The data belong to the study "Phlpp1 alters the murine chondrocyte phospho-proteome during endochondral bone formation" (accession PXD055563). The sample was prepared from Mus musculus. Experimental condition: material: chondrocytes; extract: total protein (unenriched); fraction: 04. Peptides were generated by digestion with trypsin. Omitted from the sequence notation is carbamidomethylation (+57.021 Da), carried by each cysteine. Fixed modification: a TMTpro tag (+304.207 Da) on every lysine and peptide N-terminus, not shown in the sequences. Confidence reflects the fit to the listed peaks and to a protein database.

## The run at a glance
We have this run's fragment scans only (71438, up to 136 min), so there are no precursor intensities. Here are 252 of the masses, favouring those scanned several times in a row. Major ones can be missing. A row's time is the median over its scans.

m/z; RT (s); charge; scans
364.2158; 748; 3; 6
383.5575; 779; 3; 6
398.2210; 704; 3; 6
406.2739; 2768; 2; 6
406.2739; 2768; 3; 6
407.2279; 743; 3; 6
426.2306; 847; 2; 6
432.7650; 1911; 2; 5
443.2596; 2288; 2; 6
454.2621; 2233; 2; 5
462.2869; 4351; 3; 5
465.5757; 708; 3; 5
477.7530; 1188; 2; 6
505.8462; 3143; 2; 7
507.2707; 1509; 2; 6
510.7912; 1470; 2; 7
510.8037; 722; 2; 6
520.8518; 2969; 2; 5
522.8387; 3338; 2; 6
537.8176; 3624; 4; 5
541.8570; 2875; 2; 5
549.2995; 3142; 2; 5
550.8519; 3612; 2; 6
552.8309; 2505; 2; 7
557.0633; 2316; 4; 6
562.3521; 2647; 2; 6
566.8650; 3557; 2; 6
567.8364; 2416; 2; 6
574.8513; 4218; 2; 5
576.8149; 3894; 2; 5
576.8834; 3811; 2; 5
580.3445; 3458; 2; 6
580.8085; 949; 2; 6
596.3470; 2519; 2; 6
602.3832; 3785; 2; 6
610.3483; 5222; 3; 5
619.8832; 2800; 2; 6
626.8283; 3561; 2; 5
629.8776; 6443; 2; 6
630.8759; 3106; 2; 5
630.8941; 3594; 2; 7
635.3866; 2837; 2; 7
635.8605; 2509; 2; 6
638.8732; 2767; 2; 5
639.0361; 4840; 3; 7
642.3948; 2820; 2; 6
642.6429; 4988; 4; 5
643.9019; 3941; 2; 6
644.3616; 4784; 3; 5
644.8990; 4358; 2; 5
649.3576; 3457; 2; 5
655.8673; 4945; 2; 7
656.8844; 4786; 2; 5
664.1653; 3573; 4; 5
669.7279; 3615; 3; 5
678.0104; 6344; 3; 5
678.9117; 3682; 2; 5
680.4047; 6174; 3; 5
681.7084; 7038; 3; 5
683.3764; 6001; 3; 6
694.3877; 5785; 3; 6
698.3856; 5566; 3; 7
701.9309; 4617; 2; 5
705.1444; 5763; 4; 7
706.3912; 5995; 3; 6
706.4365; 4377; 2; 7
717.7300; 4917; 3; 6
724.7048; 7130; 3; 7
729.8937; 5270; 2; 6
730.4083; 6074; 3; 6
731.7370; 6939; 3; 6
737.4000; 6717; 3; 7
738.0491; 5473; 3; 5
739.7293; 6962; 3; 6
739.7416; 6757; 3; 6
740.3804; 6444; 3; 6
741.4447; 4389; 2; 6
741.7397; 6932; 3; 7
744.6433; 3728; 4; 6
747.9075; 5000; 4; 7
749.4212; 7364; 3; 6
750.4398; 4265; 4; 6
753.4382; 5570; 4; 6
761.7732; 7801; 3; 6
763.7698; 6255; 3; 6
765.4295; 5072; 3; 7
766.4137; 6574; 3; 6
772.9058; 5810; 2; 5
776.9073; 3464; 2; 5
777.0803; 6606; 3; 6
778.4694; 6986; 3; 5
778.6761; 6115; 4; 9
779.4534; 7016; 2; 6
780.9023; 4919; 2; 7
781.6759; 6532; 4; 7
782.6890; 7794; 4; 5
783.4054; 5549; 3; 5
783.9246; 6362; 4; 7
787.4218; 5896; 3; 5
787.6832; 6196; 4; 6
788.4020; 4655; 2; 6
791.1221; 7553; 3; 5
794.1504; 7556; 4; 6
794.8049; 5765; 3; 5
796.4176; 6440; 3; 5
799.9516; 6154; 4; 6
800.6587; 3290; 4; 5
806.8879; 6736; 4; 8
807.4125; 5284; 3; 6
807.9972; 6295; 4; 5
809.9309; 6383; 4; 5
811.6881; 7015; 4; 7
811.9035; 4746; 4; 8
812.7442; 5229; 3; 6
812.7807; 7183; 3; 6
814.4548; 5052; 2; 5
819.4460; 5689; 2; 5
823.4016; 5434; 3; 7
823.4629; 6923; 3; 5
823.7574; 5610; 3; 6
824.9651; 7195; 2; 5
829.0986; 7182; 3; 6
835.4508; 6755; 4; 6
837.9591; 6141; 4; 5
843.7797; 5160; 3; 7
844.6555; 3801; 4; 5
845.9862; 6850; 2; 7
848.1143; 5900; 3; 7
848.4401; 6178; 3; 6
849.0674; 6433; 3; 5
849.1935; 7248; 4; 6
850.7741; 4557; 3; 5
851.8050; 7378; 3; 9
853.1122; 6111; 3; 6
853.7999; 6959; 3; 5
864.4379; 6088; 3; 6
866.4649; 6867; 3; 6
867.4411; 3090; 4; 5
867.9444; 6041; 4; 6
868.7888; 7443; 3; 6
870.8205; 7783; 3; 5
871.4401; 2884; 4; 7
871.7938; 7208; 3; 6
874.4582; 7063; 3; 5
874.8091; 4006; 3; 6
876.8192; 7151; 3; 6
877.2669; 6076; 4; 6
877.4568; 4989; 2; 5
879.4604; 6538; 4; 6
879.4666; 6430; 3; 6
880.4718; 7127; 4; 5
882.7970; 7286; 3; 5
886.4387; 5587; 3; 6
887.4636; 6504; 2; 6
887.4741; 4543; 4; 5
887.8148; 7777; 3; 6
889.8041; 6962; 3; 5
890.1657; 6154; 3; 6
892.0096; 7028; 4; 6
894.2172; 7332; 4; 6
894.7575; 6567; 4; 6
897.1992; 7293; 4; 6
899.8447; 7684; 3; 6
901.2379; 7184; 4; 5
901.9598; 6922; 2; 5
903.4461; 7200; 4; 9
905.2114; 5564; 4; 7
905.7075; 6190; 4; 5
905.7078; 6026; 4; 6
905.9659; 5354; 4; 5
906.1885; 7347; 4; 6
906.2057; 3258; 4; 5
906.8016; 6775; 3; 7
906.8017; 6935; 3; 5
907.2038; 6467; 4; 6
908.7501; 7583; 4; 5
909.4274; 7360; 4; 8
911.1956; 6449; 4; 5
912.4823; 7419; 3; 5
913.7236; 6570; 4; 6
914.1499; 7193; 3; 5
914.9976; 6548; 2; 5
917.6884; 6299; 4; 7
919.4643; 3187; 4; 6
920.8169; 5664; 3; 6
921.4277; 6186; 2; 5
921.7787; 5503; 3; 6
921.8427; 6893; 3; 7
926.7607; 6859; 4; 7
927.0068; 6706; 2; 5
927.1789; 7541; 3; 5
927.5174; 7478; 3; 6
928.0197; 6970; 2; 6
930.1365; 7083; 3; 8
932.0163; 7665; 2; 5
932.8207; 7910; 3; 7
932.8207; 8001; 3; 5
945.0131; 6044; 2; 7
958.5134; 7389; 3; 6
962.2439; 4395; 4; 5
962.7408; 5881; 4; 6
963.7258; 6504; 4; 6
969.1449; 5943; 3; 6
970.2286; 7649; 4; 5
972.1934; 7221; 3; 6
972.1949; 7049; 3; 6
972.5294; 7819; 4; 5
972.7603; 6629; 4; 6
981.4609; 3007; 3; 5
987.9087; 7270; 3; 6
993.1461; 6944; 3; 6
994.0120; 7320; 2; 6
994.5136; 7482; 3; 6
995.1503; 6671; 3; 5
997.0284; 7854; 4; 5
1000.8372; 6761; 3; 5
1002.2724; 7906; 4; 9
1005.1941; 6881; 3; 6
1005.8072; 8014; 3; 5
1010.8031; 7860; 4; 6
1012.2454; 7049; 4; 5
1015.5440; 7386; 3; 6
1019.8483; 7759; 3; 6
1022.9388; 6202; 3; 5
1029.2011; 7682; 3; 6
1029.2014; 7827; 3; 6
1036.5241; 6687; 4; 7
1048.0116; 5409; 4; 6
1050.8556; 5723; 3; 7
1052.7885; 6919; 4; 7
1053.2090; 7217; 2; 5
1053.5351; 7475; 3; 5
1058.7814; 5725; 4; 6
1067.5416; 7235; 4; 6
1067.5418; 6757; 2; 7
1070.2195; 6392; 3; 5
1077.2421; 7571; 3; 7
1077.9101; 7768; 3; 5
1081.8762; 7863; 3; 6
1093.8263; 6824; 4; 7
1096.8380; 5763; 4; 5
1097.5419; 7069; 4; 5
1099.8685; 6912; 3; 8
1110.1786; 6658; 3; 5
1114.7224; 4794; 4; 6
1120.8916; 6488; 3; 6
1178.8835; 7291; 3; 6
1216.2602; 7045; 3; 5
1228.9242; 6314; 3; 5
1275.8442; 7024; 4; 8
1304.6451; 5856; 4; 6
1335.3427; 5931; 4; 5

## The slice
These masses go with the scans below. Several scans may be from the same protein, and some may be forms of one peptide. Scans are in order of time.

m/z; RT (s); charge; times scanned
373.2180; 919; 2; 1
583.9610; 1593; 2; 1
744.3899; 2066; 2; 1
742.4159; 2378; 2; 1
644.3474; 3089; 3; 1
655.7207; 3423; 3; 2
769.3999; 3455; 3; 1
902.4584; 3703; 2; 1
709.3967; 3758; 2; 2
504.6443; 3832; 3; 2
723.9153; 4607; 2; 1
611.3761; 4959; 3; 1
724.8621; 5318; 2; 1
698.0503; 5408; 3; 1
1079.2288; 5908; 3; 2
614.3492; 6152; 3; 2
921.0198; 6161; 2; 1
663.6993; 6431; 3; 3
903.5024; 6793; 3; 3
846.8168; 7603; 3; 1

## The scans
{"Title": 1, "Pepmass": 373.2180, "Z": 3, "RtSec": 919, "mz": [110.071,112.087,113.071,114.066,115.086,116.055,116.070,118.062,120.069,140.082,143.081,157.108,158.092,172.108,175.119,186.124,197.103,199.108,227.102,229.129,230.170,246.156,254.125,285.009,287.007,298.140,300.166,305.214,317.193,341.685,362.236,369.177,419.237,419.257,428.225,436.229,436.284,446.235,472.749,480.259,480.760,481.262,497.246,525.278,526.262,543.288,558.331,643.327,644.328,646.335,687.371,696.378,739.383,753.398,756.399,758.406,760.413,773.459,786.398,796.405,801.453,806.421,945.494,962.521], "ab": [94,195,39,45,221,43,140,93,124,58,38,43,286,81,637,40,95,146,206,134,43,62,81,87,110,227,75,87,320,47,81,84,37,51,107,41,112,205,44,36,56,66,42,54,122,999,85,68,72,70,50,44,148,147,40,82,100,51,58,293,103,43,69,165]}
ID: GGRPEAAR
Probability correct: 99%
Source protein: Integrin, alpha 10 (Itga10, E9Q6R1)
Matched peaks:
m/z 543.288: y5
m/z 175.119: y1
m/z 317.193: y3
m/z 158.092: y1-NH3
m/z 298.140: PEA internal
m/z 115.086: AA-CO internal
m/z 227.102: PE internal
m/z 446.235: y4
m/z 112.087: imm. R-NH3
m/z 739.383: y7-NH3
m/z 199.108: PE-CO internal
m/z 229.129: y2-NH3
m/z 526.262: y5-NH3
m/z 428.225: y4-H2O
m/z 801.453: b5
m/z 305.214: tag ion
m/z 558.331: b3-NH3
m/z 369.177: PEAA internal
m/z 362.236: b1
m/z 300.166: y3-NH3
m/z 246.156: y2
m/z 525.278: y5-H2O
m/z 773.459: a5
m/z 419.257: b2
m/z 341.685: y6-NH3²⁺
m/z 157.108: y1-H2O
m/z 143.081: AA internal

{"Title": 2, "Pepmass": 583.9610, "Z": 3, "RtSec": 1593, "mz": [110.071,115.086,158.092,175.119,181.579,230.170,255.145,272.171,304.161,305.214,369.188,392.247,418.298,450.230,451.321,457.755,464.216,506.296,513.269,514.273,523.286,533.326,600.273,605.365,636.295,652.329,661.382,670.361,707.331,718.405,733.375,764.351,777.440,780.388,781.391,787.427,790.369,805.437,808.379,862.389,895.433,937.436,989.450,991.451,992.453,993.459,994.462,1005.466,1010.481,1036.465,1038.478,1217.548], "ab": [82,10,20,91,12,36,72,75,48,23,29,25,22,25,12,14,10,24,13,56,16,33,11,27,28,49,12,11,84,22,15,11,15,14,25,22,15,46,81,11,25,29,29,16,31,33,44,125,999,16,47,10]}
ID: IDQGSHTAGESSTR
Probability correct: 99%
Source protein: Tyrosyl-DNA phosphodiesterase 1 (Tdp1, Q8BJ37)
Matched peaks:
m/z 175.119: y1
m/z 707.331: y7
m/z 110.071: imm. H
m/z 808.379: y8
m/z 805.437: b5
m/z 533.326: b2
m/z 636.295: y6
m/z 450.230: y4
m/z 305.214: tag ion
m/z 787.427: b5-H2O
m/z 718.405: b4
m/z 418.298: b1
m/z 158.092: y1-NH3
m/z 777.440: a5
m/z 790.369: y8-H2O
m/z 513.269: b7-H2O²⁺
m/z 661.382: b3
m/z 600.273: y12-H2O²⁺
m/z 1217.548: y12
m/z 464.216: y9-H2O²⁺

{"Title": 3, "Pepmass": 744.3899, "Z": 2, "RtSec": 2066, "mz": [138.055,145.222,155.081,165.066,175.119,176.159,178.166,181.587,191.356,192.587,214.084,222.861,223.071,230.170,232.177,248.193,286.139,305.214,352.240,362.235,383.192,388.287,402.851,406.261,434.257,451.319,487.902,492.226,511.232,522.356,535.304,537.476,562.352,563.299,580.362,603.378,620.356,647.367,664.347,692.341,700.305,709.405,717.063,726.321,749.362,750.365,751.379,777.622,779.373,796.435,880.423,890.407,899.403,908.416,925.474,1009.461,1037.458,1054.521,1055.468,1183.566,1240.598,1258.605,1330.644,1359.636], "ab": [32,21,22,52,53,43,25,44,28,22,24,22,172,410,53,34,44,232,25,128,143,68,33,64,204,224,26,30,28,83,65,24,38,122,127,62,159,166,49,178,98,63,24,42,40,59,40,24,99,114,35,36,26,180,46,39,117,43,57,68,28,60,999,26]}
ID: EEESEEK
Probability correct: 99%
Source protein: Integrin, alpha 10 (Itga10, E9Q6R1)
Matched peaks:
m/z 305.214: tag ion
m/z 451.319: y1
m/z 434.257: b1
m/z 908.416: b5
m/z 692.341: b3
m/z 580.362: y2
m/z 563.299: b2
m/z 1037.458: b6
m/z 796.435: y4
m/z 779.373: b4
m/z 535.304: a2
m/z 406.261: a1
m/z 709.405: y3
m/z 664.347: a3
m/z 925.474: y5
m/z 1054.521: y6
m/z 751.379: a4
m/z 1009.461: a6
m/z 562.352: y2-H2O
m/z 890.407: b5-H2O
m/z 880.423: a5

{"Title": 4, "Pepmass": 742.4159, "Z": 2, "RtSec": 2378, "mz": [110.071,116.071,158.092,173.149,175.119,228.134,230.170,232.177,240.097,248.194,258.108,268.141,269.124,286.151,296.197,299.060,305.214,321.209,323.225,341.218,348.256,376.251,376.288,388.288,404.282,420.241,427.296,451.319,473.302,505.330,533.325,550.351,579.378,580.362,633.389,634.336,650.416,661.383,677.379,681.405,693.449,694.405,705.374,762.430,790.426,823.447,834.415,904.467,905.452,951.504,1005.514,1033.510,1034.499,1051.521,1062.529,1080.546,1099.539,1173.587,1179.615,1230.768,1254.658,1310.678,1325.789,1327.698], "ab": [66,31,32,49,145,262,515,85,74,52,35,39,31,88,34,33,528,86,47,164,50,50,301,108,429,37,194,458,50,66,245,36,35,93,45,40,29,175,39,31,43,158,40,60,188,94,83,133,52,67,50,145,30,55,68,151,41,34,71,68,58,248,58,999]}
ID: VEQENEK
Probability correct: 99%
Source protein: Rho-associated protein kinase 1 (Rock1, P70335)
Matched peaks:
m/z 305.214: tag ion
m/z 451.319: y1
m/z 404.282: b1
m/z 376.288: a1
m/z 533.325: b2
m/z 790.426: b4
m/z 661.383: b3
m/z 694.405: y3
m/z 1080.546: y6
m/z 1033.510: b6
m/z 904.467: b5
m/z 823.447: y4
m/z 580.362: y2
m/z 1062.529: y6-H2O
m/z 951.504: y5
m/z 505.330: a2
m/z 762.430: a4
m/z 1005.514: a6
m/z 633.389: a3
m/z 677.379: y3-NH3

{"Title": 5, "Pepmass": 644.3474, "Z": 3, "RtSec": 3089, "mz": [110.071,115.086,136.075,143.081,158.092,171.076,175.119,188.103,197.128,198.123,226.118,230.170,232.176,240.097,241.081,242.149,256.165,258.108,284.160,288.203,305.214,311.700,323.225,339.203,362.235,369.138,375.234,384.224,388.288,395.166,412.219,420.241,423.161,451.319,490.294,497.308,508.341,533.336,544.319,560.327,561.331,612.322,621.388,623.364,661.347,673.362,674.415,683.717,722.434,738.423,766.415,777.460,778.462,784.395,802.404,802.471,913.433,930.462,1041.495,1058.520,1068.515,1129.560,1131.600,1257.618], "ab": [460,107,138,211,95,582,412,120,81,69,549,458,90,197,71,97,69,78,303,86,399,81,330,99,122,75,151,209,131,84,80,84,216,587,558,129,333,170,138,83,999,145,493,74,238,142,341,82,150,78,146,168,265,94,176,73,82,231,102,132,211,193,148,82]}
ID: GQALQAQQEEQQLR
Probability correct: 99%
Source protein: Pericentrin (Pcnt, P48725)
Matched peaks:
m/z 561.331: b3
m/z 490.294: b2
m/z 175.119: y1
m/z 305.214: tag ion
m/z 674.415: b4
m/z 930.462: y7
m/z 384.224: ALQA internal
m/z 1129.560: y9
m/z 802.404: y6
m/z 533.336: a3
m/z 673.362: y5
m/z 544.319: y4
m/z 1058.520: y8
m/z 362.235: b1
m/z 1041.495: y8-NH3
m/z 158.092: y1-NH3
m/z 784.395: y6-H2O
m/z 288.203: y2
m/z 1257.618: y10
m/z 913.433: y7-NH3
m/z 802.471: b5

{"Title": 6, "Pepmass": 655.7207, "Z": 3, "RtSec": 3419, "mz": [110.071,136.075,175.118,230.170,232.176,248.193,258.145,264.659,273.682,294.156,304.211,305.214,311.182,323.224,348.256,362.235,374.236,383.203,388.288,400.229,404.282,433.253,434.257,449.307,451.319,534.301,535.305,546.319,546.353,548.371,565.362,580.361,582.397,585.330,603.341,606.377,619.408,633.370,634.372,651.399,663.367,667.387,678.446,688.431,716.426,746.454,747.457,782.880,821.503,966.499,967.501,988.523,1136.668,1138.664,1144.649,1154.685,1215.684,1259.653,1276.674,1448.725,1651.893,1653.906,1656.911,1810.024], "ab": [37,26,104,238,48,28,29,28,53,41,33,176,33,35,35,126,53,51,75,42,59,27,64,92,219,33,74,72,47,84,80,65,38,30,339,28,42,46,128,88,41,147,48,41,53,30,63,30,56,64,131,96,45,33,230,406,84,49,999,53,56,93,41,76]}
ID: KEYDAVAEK
Probability correct: 98%
Source protein: Structural maintenance of chromosomes protein 4 (Smc4, Q8CG47)
Matched peaks:
m/z 1144.649: b4
m/z 451.319: y1
m/z 305.214: tag ion
m/z 634.372: y3-NH3
m/z 651.399: y3
m/z 1215.684: b5
m/z 580.361: y2
m/z 821.503: y5
m/z 136.075: imm. Y

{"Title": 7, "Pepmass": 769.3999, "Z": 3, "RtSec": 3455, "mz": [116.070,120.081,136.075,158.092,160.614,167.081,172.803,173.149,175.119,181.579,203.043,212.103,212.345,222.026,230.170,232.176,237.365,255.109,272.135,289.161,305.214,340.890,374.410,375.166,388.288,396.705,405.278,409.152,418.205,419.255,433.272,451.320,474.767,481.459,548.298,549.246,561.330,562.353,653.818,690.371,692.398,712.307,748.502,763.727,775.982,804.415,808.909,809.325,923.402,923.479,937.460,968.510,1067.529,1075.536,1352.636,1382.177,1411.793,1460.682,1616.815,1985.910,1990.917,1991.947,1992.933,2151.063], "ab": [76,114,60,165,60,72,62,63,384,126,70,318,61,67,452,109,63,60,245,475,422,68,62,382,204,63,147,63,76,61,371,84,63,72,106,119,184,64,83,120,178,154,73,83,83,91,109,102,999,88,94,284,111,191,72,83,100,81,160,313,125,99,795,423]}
ID: QQEGGFKPNYMENR
Probability correct: 99%
Source protein: Paraspeckle component 1 (Pspc1, Q8R326)
Matched peaks:
m/z 923.402: y7
m/z 289.161: y2
m/z 305.214: tag ion
m/z 175.119: y1
m/z 375.166: PNY internal
m/z 433.272: b1
m/z 212.103: PN internal
m/z 272.135: y2-NH3
m/z 561.330: b2
m/z 692.398: b7²⁺
m/z 158.092: y1-NH3
m/z 1616.815: y11
m/z 712.307: y5
m/z 405.278: a1
m/z 690.371: b3
m/z 549.246: y4
m/z 120.081: imm. F
m/z 808.909: y11²⁺
m/z 809.325: y6-NH3
m/z 937.460: y13²⁺
m/z 804.415: b5
m/z 763.727: precursor-NH3³⁺
m/z 418.205: y3
m/z 409.152: NYM internal
m/z 136.075: imm. Y

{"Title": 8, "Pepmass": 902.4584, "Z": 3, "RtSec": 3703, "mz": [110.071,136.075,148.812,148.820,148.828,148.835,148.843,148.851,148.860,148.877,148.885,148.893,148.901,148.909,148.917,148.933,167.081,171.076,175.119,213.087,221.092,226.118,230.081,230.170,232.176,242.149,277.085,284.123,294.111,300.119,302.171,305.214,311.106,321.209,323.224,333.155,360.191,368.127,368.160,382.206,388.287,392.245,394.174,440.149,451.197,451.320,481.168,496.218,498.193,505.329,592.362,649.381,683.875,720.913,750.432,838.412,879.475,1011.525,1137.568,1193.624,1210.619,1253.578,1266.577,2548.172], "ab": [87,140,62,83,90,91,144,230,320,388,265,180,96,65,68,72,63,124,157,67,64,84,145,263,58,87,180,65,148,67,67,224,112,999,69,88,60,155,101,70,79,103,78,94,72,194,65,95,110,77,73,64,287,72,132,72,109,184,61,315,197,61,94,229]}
ID: SISGTEQDGTAETLPSSSSDK
Probability correct: 90%
Source protein: Transcriptional regulator Kaiso (Zbtb33, Q8BN78)
Matched peaks:
m/z 305.214: tag ion
m/z 451.320: y1
m/z 1011.525: y7
m/z 750.432: b5
m/z 879.475: b6
m/z 392.245: b1
m/z 505.329: b2
m/z 592.362: b3
m/z 649.381: b4

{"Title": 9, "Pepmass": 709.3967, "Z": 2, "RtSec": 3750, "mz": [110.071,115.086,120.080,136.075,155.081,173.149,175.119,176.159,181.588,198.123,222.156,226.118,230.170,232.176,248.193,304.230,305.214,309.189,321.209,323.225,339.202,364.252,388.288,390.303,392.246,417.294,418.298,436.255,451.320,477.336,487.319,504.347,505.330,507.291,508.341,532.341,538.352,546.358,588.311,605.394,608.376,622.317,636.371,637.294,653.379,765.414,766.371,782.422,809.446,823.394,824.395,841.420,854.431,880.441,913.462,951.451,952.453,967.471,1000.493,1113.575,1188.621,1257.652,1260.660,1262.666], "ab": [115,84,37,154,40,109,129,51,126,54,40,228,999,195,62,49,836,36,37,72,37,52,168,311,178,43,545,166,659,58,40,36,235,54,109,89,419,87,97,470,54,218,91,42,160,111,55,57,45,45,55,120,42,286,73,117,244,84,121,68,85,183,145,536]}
ID: LSMEDSK
Probability correct: 99%
Source protein: Regulation of nuclear pre-mRNA domain-containing protein 1B (Rprd1b, Q9CSU0)
Matched peaks:
m/z 305.214: tag ion
m/z 451.320: y1
m/z 418.298: b1
m/z 538.352: y2
m/z 390.303: a1
m/z 880.441: b5
m/z 505.330: b2
m/z 653.379: y3
m/z 1000.493: y6
m/z 765.414: b4
m/z 636.371: b3
m/z 967.471: b6
m/z 913.462: y5
m/z 477.336: a2
m/z 782.422: y4
m/z 608.376: a3
m/z 487.319: b2-H2O
Probable co-eluting peptide: MADSGGQPQLTQPGK (3+), giving b2 507.291, y2 508.341, y3 605.394, b3 622.317, b5 766.371, b6 823.394, b7 951.451

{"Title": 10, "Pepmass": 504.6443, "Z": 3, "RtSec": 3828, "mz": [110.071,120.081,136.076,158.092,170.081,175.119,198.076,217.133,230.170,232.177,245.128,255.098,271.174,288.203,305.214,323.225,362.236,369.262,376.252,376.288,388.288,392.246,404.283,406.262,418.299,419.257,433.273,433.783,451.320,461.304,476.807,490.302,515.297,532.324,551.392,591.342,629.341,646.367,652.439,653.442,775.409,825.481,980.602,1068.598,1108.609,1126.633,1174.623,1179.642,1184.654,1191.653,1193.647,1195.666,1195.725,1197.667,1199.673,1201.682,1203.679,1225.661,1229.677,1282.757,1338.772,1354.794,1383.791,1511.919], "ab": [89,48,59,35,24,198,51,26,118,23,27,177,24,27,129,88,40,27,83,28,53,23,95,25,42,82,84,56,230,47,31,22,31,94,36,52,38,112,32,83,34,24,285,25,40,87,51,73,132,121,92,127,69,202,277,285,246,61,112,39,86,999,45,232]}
ID: KENPFLR
Probability correct: 99%
Source protein: Cytoskeleton-associated protein 5 (Ckap5, A2AGT5)
Matched peaks:
m/z 980.602: b3
m/z 1511.919: precursor
m/z 175.119: y1
m/z 305.214: tag ion
m/z 646.367: y5
m/z 532.324: y4
m/z 433.783: b2²⁺
m/z 120.081: imm. F
m/z 629.341: y5-NH3
m/z 158.092: y1-NH3
m/z 775.409: y6
m/z 515.297: y4-NH3
m/z 288.203: y2
m/z 369.262: b1²⁺
m/z 271.174: y2-NH3

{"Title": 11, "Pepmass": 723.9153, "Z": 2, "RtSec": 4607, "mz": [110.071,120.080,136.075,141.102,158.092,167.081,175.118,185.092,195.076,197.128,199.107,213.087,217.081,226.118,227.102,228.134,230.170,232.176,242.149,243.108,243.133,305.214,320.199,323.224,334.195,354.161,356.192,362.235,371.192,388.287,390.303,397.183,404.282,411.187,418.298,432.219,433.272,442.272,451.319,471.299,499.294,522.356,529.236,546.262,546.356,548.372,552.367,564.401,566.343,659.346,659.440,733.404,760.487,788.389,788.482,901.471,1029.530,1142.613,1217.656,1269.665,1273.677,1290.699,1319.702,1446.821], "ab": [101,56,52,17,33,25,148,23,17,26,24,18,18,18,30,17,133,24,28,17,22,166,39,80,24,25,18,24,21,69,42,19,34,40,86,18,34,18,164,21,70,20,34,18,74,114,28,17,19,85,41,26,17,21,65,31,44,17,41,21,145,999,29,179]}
ID: LQLELNQER
Probability correct: 99%
Source protein: Rho-associated protein kinase 1 (Rock1, P70335)
Matched peaks:
m/z 1446.821: precursor
m/z 305.214: tag ion
m/z 175.118: y1
m/z 418.298: b1
m/z 659.346: y5
m/z 546.356: b2
m/z 788.482: b4
m/z 1029.530: y8
m/z 390.303: a1
m/z 659.440: b3
m/z 529.236: y4-NH3
m/z 158.092: y1-NH3
m/z 901.471: y7
m/z 788.389: y6
m/z 432.219: y3
m/z 546.262: y4
m/z 760.487: a4

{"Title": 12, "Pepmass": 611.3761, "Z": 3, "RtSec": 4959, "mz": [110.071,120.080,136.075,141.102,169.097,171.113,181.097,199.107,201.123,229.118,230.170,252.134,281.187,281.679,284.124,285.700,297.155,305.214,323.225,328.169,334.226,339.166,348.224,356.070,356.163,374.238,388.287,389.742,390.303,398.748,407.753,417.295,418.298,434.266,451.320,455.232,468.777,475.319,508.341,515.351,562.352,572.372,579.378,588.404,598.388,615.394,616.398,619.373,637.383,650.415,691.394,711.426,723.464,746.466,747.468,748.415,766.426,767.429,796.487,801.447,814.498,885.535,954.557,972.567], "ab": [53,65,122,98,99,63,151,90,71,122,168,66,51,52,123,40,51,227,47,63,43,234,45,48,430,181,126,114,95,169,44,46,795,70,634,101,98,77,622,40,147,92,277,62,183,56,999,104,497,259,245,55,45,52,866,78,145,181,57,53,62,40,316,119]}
ID: LPTPTASLPAQK
Probability correct: 99%
Source protein: WW domain-containing adapter protein with coiled-coil (Wac, Q924H7)
Matched peaks:
m/z 616.398: b3
m/z 747.468: y4
m/z 418.298: b1
m/z 451.320: y1
m/z 954.557: b7-H2O
m/z 579.378: y2
m/z 650.415: y3
m/z 305.214: tag ion
m/z 598.388: b3-H2O
m/z 374.238: y4²⁺
m/z 181.097: PT-H2O internal
m/z 562.352: y2-NH3
m/z 972.567: b7
m/z 169.097: PA internal
m/z 141.102: PA-CO internal
m/z 390.303: a1
m/z 199.107: PT internal
m/z 201.123: SL internal
m/z 171.113: PT-CO internal
m/z 588.404: a3
m/z 814.498: b5
m/z 796.487: b5-H2O
m/z 281.679: y2-NH3²⁺
m/z 297.155: PAQ internal
m/z 885.535: b6
m/z 515.351: b2

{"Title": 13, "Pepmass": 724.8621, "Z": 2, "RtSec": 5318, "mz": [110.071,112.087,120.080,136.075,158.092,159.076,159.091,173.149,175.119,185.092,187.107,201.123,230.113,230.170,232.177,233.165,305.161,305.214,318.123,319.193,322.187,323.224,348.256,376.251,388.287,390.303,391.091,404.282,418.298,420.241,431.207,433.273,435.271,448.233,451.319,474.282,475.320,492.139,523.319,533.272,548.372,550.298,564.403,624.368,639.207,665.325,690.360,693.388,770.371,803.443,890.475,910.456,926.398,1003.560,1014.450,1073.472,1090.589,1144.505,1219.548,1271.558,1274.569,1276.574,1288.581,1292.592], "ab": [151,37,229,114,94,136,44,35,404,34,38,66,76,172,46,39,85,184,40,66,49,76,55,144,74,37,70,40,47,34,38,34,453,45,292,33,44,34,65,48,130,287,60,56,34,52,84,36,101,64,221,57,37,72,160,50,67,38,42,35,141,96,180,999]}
ID: AFTCDDLFR
Probability correct: 99%
Source protein: N-alpha-acetyltransferase 20 (Naa20, P61600)
Matched peaks:
m/z 435.271: y3
m/z 175.119: y1
m/z 550.298: y4
m/z 120.080: imm. F
m/z 305.214: tag ion
m/z 1014.450: b6
m/z 376.251: b1
m/z 158.092: y1-NH3
m/z 305.161: y2-NH3
m/z 391.091: CDD internal
m/z 523.319: b2
m/z 624.368: b3
m/z 348.256: a1
m/z 665.325: y5
m/z 1073.472: y8
m/z 322.187: y2
m/z 533.272: y4-NH3
m/z 926.398: y7
m/z 112.087: imm. R-NH3
m/z 492.139: TCDD internal

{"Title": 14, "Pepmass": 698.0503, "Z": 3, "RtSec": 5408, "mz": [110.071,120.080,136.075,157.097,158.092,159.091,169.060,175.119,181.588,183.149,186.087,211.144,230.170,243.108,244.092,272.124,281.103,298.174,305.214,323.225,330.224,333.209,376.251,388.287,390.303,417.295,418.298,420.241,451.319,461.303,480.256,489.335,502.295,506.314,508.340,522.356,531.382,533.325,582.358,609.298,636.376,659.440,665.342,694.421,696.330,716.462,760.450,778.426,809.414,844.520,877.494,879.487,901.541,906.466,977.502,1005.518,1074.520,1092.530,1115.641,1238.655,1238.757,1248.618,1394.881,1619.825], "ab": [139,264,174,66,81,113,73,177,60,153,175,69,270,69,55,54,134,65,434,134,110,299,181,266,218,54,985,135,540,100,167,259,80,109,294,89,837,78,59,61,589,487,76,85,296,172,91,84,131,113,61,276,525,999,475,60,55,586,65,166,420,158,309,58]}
ID: IIQGQGVDAPLSETGFR
Probability correct: 99%
Source protein: Fructose-2,6-bisphosphatase TIGAR (Tigar, Q8BZA9)
Matched peaks:
m/z 906.466: y8
m/z 418.298: b1
m/z 531.382: b2
m/z 1092.530: y10
m/z 901.541: b6
m/z 659.440: b3
m/z 977.502: y9
m/z 305.214: tag ion
m/z 696.330: y6
m/z 120.080: imm. F
m/z 390.303: a1
m/z 175.119: y1
m/z 186.087: QG internal
m/z 716.462: b4
m/z 480.256: y4
m/z 1248.618: y12
m/z 183.149: PL-CO internal
m/z 809.414: y7
m/z 844.520: b5
m/z 158.092: y1-NH3
m/z 243.108: GQG internal
m/z 211.144: PL internal
m/z 157.097: GV internal
m/z 298.174: PLS internal
m/z 1115.641: b8
m/z 609.298: y5
m/z 1074.520: y10-H2O
m/z 272.124: GVD internal

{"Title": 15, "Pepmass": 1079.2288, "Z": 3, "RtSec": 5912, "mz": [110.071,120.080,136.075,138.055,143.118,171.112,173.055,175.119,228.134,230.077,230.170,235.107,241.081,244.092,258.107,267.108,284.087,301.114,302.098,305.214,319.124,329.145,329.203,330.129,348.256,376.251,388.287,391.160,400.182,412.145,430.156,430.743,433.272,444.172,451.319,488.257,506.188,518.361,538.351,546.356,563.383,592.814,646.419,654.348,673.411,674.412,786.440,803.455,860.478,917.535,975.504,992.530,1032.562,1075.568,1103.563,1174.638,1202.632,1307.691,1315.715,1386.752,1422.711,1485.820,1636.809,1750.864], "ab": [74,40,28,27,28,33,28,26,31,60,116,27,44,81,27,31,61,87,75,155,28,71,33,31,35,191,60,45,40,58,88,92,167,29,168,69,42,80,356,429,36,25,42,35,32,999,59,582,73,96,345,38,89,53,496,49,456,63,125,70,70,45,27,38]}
ID: AGLQEGDQVLAVNDVDFQDIEHSK
Probability correct: 99%
Source protein: PDZ domain-containing protein 11 (Pdzd11, Q9CZG9)
Matched peaks:
m/z 674.412: b4
m/z 803.455: b5
m/z 1103.563: b8
m/z 1202.632: b9
m/z 546.356: b3
m/z 538.351: y2
m/z 975.504: b7
m/z 376.251: b1
m/z 451.319: y1
m/z 433.272: b2
m/z 305.214: tag ion
m/z 1315.715: b10
m/z 917.535: y5
m/z 1032.562: y6
m/z 430.156: QEGD internal
m/z 301.114: GDQ internal
m/z 244.092: DQ internal
m/z 518.361: a3
m/z 302.098: EGD internal
m/z 110.071: imm. H
m/z 860.478: b6
m/z 329.145: VND internal
m/z 1386.752: b11
m/z 1422.711: y9
m/z 1307.691: y8
m/z 284.087: EGD-H2O internal
m/z 230.077: ND internal
m/z 786.440: y4-H2O
m/z 1075.568: a8
m/z 1174.638: a9
m/z 1485.820: b12
m/z 391.160: DFQ internal
m/z 646.419: a4
m/z 506.188: DFQD internal
m/z 120.080: imm. F
m/z 400.182: GDQV internal
m/z 1750.864: y12
m/z 348.256: a1
m/z 654.348: y8²⁺
m/z 329.203: y3-H2O²⁺
m/z 171.112: GL internal
m/z 228.134: QV internal
m/z 330.129: DVD internal
m/z 267.108: EH internal
m/z 444.172: NDVD internal
m/z 143.118: GL-CO internal
m/z 173.055: GD internal
m/z 258.107: QE internal
m/z 1636.809: y11

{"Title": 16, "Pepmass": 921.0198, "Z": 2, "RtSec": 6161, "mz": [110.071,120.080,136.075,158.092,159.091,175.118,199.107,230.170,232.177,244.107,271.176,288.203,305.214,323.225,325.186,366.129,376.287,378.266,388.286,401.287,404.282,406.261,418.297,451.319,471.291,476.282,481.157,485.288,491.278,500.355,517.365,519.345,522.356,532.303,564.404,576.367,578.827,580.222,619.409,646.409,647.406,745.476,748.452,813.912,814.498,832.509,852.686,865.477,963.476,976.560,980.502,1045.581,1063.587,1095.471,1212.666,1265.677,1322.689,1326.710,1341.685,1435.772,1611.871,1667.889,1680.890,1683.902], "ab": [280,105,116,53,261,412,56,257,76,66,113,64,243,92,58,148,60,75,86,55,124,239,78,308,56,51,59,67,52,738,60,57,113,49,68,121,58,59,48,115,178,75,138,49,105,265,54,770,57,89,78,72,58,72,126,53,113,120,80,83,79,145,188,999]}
ID: TLGATIDSYDVIIR
Probability correct: 99%
Source protein: Type 2 lactosamine alpha-2,3-sialyltransferase (St3gal6, Q8VIB3)
Matched peaks:
m/z 865.477: y7
m/z 500.355: y4
m/z 175.118: y1
m/z 305.214: tag ion
m/z 406.261: b1
m/z 647.406: b4
m/z 366.129: DSY internal
m/z 748.452: b5
m/z 576.367: b3
m/z 136.075: imm. Y
m/z 1322.689: y12
m/z 271.176: y2-NH3
m/z 976.560: b7
m/z 1435.772: y13
m/z 1341.685: b10
m/z 980.502: y8
m/z 378.266: a1
m/z 1045.581: b8-H2O
m/z 288.203: y2
m/z 481.157: DSYD internal
m/z 1063.587: b8
m/z 519.345: b2
m/z 963.476: y8-NH3
m/z 401.287: y3
m/z 158.092: y1-NH3
m/z 1265.677: y11
m/z 619.409: a4
Probable co-eluting peptide: VIEVSHWGNIAVEENVDLK (3+), giving y1 451.319, b2 517.365, y2 564.404, b3 646.409, b4 745.476, b5 832.509, b8 1212.666, b9 1326.710

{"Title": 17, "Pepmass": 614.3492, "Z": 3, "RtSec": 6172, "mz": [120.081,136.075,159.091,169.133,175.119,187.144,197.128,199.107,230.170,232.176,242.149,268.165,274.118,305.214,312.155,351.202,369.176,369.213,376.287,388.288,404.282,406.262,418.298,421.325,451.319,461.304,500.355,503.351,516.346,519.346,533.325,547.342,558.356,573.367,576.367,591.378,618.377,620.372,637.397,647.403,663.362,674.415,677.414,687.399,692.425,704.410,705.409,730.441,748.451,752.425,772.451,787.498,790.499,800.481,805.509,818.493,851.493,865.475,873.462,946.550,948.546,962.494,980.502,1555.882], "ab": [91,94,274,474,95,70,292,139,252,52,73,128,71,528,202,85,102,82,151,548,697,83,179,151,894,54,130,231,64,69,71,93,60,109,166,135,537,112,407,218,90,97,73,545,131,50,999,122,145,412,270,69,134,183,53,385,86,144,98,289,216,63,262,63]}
The same neutral mass as scan 16, in a different charge state and at about the same time. The peaks in common include scan 16's b2, b3, b4, b5, y1, y4, y7 and y8.
ID: TLGATIDSYDVIIR
Probability correct: 90%
Source protein: Type 2 lactosamine alpha-2,3-sialyltransferase (St3gal6, Q8VIB3)
Matched peaks:
m/z 305.214: tag ion
m/z 980.502: y8
m/z 647.403: b4
m/z 576.367: b3
m/z 748.451: b5
m/z 865.475: y7
m/z 500.355: y4
m/z 730.441: b5-H2O
m/z 175.119: y1
m/z 136.075: imm. Y
m/z 406.262: b1
m/z 519.346: b2
m/z 962.494: y8-H2O
m/z 558.356: b3-H2O

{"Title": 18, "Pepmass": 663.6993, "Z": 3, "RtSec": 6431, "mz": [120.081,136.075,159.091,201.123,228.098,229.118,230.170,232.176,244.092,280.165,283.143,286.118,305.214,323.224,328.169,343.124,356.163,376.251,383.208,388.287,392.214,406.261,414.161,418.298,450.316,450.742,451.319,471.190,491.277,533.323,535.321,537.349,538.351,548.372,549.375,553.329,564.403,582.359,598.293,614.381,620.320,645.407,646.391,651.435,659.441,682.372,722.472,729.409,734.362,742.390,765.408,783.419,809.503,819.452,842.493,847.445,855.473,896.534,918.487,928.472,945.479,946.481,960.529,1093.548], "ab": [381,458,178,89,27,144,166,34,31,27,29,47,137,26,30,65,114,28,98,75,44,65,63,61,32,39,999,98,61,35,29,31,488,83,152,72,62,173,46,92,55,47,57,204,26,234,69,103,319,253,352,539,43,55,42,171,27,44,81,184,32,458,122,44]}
ID: TFETYFSSALSK
Probability correct: 99%
Source protein: Type 2 lactosamine alpha-2,3-sialyltransferase (St3gal6, Q8VIB3)
Matched peaks:
m/z 451.319: y1
m/z 783.419: b4
m/z 538.351: y2
m/z 946.481: b5
m/z 136.075: imm. Y
m/z 120.081: imm. F
m/z 765.408: b4-H2O
m/z 682.372: b3
m/z 651.435: y3
m/z 928.472: b5-H2O
m/z 305.214: tag ion
m/z 201.123: LS internal
m/z 918.487: a5
m/z 553.329: b2
m/z 722.472: y4
m/z 406.261: b1
m/z 896.534: y6
m/z 1093.548: b6
m/z 809.503: y5
m/z 535.321: b2-H2O

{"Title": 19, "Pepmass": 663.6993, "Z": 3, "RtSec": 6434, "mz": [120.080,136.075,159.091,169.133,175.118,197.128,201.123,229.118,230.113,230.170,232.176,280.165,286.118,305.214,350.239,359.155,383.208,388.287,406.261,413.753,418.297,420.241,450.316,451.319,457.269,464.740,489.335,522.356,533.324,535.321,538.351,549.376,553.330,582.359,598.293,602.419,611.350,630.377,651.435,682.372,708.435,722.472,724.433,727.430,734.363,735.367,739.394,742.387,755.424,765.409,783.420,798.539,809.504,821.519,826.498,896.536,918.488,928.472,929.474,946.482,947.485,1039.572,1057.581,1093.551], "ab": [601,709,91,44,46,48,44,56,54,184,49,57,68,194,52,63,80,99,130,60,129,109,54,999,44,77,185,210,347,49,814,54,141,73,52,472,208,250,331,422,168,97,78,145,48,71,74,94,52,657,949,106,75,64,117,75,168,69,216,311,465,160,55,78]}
The same precursor as scan 18 and at about the same time. Recurring here: that scan's b5, b6, y1, y2, y3, y4, y5 and y6.
ID: TFETYFSSALSK
Probability correct: 99%
Source protein: Type 2 lactosamine alpha-2,3-sialyltransferase (St3gal6, Q8VIB3)
Matched peaks:
m/z 451.319: y1
m/z 783.420: b4
m/z 538.351: y2
m/z 136.075: imm. Y
m/z 765.409: b4-H2O
m/z 120.080: imm. F
m/z 682.372: b3
m/z 651.435: y3
m/z 946.482: b5
m/z 305.214: tag ion
m/z 918.488: a5
m/z 553.330: b2
m/z 406.261: b1
m/z 722.472: y4
m/z 1093.551: b6
m/z 809.504: y5
m/z 896.536: y6
m/z 928.472: b5-H2O
m/z 755.424: a4
m/z 535.321: b2-H2O
m/z 201.123: LS internal

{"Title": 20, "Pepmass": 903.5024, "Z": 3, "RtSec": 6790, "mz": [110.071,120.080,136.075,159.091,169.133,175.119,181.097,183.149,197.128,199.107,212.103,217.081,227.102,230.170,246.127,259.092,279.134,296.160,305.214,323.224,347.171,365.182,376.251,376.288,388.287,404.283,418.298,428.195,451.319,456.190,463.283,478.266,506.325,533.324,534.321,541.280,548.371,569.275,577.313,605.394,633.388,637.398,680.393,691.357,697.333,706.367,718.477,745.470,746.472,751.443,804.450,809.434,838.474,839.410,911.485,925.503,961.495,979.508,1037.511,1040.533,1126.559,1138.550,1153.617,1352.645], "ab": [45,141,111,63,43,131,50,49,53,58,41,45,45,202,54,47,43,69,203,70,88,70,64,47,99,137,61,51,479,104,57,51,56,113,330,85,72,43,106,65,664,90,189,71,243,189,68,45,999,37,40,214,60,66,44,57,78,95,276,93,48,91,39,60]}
ID: ASAVLPPTCIQLLDSSNWK
Probability correct: 99%
Source protein: Cytoskeleton-associated protein 5 (Ckap5, A2AGT5)
Matched peaks:
m/z 746.472: b5
m/z 633.388: b4
m/z 451.319: y1
m/z 534.321: b3
m/z 697.333: PPTCIQ internal
m/z 305.214: tag ion
m/z 577.313: y7²⁺
m/z 456.190: PPTC internal
m/z 1040.533: y6
m/z 637.398: y2
m/z 296.160: PPT internal
m/z 718.477: a5
m/z 605.394: a4
m/z 376.251: b1
m/z 159.091: imm. W
m/z 838.474: y4
m/z 199.107: PT internal
m/z 463.283: b2
m/z 925.503: y5
m/z 506.325: a3
m/z 181.097: PT-H2O internal
m/z 569.275: PPTCI internal
m/z 1153.617: y7
m/z 751.443: y3

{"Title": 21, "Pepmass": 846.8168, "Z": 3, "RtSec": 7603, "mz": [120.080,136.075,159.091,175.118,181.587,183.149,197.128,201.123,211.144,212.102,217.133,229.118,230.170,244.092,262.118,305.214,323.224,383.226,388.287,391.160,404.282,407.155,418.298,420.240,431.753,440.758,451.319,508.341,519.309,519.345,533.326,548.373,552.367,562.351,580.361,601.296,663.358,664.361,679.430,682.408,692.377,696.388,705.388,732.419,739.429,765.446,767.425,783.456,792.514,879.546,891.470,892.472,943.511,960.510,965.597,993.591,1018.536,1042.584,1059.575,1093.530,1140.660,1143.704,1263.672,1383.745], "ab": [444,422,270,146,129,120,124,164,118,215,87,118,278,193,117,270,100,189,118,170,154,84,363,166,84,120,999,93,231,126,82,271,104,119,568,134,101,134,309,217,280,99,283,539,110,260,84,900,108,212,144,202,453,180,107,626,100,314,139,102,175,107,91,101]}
ID: LTYTPIFNEYISLVEK
Probability correct: 99%
Source protein: ADP-ribosylation factor-like protein 2-binding protein (Arl2bp, Q9D385)
Matched peaks:
m/z 451.319: y1
m/z 783.456: b4
m/z 993.591: b6
m/z 580.361: y2
m/z 120.080: imm. F
m/z 136.075: imm. Y
m/z 418.298: b1
m/z 679.430: y3
m/z 305.214: tag ion
m/z 765.446: b4-H2O
m/z 682.408: b3
m/z 879.546: y5
m/z 244.092: NE internal
m/z 1140.660: b7
m/z 391.160: FNE internal
m/z 201.123: IS internal
m/z 601.296: PIFNE internal
m/z 519.345: b2
m/z 183.149: PI-CO internal
m/z 562.351: y2-H2O
m/z 229.118: VE internal
m/z 211.144: PI internal
m/z 262.118: FN internal
m/z 792.514: y4
m/z 965.597: a6
m/z 1383.745: b9
m/z 407.155: NEY internal

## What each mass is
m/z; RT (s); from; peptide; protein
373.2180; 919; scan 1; GGRPEAAR; Itga10
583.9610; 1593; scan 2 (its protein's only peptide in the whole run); IDQGSHTAGESSTR; Tdp1 (rests on one peptide)
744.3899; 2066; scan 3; EEESEEK; Itga10
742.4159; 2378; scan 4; VEQENEK; Rock1
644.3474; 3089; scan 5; GQALQAQQEEQQLR; Pcnt
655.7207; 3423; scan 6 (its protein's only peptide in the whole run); KEYDAVAEK; Smc4 (rests on one peptide)
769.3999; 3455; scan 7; QQEGGFKPNYMENR; Pspc1
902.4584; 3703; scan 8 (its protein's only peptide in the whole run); SISGTEQDGTAETLPSSSSDK; Zbtb33 (rests on one peptide)
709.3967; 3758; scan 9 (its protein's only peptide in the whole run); LSMEDSK; Rprd1b (rests on one peptide)
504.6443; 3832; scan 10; KENPFLR; Ckap5
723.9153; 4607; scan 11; LQLELNQER; Rock1
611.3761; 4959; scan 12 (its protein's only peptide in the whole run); LPTPTASLPAQK; Wac (rests on one peptide)
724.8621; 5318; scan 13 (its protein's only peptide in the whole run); AFTCDDLFR; Naa20 (rests on one peptide)
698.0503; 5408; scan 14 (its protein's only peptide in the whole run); IIQGQGVDAPLSETGFR; Tigar (rests on one peptide)
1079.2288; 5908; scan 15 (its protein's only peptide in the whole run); AGLQEGDQVLAVNDVDFQDIEHSK; Pdzd11 (rests on one peptide)
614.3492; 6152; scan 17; TLGATIDSYDVIIR; St3gal6
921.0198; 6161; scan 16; TLGATIDSYDVIIR; St3gal6
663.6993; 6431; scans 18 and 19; TFETYFSSALSK; St3gal6
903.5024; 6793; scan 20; ASAVLPPTCIQLLDSSNWK; Ckap5
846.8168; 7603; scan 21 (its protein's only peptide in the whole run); LTYTPIFNEYISLVEK; Arl2bp (rests on one peptide)

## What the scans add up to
- Scans 1 and 3: 2 peptides of Integrin, alpha 10 (Itga10, E9Q6R1). These scans cover residues 262-269 and 1158-1164 of its 1167 residues.
- Scans 4 and 11: 2 peptides of Rho-associated protein kinase 1 (Rock1, P70335). These scans cover residues 502-508 and 1037-1045 of its 1354 residues.
- Scans 10 and 20: 2 peptides of Cytoskeleton-associated protein 5 (Ckap5, A2AGT5). These scans cover residues 596-614 and 989-995 of its 2032 residues.
- Scans 16, 17, 18 and 19: 2 peptides of Type 2 lactosamine alpha-2,3-sialyltransferase (St3gal6, Q8VIB3). These scans cover residues 89-100 and 131-144 of its 329 residues.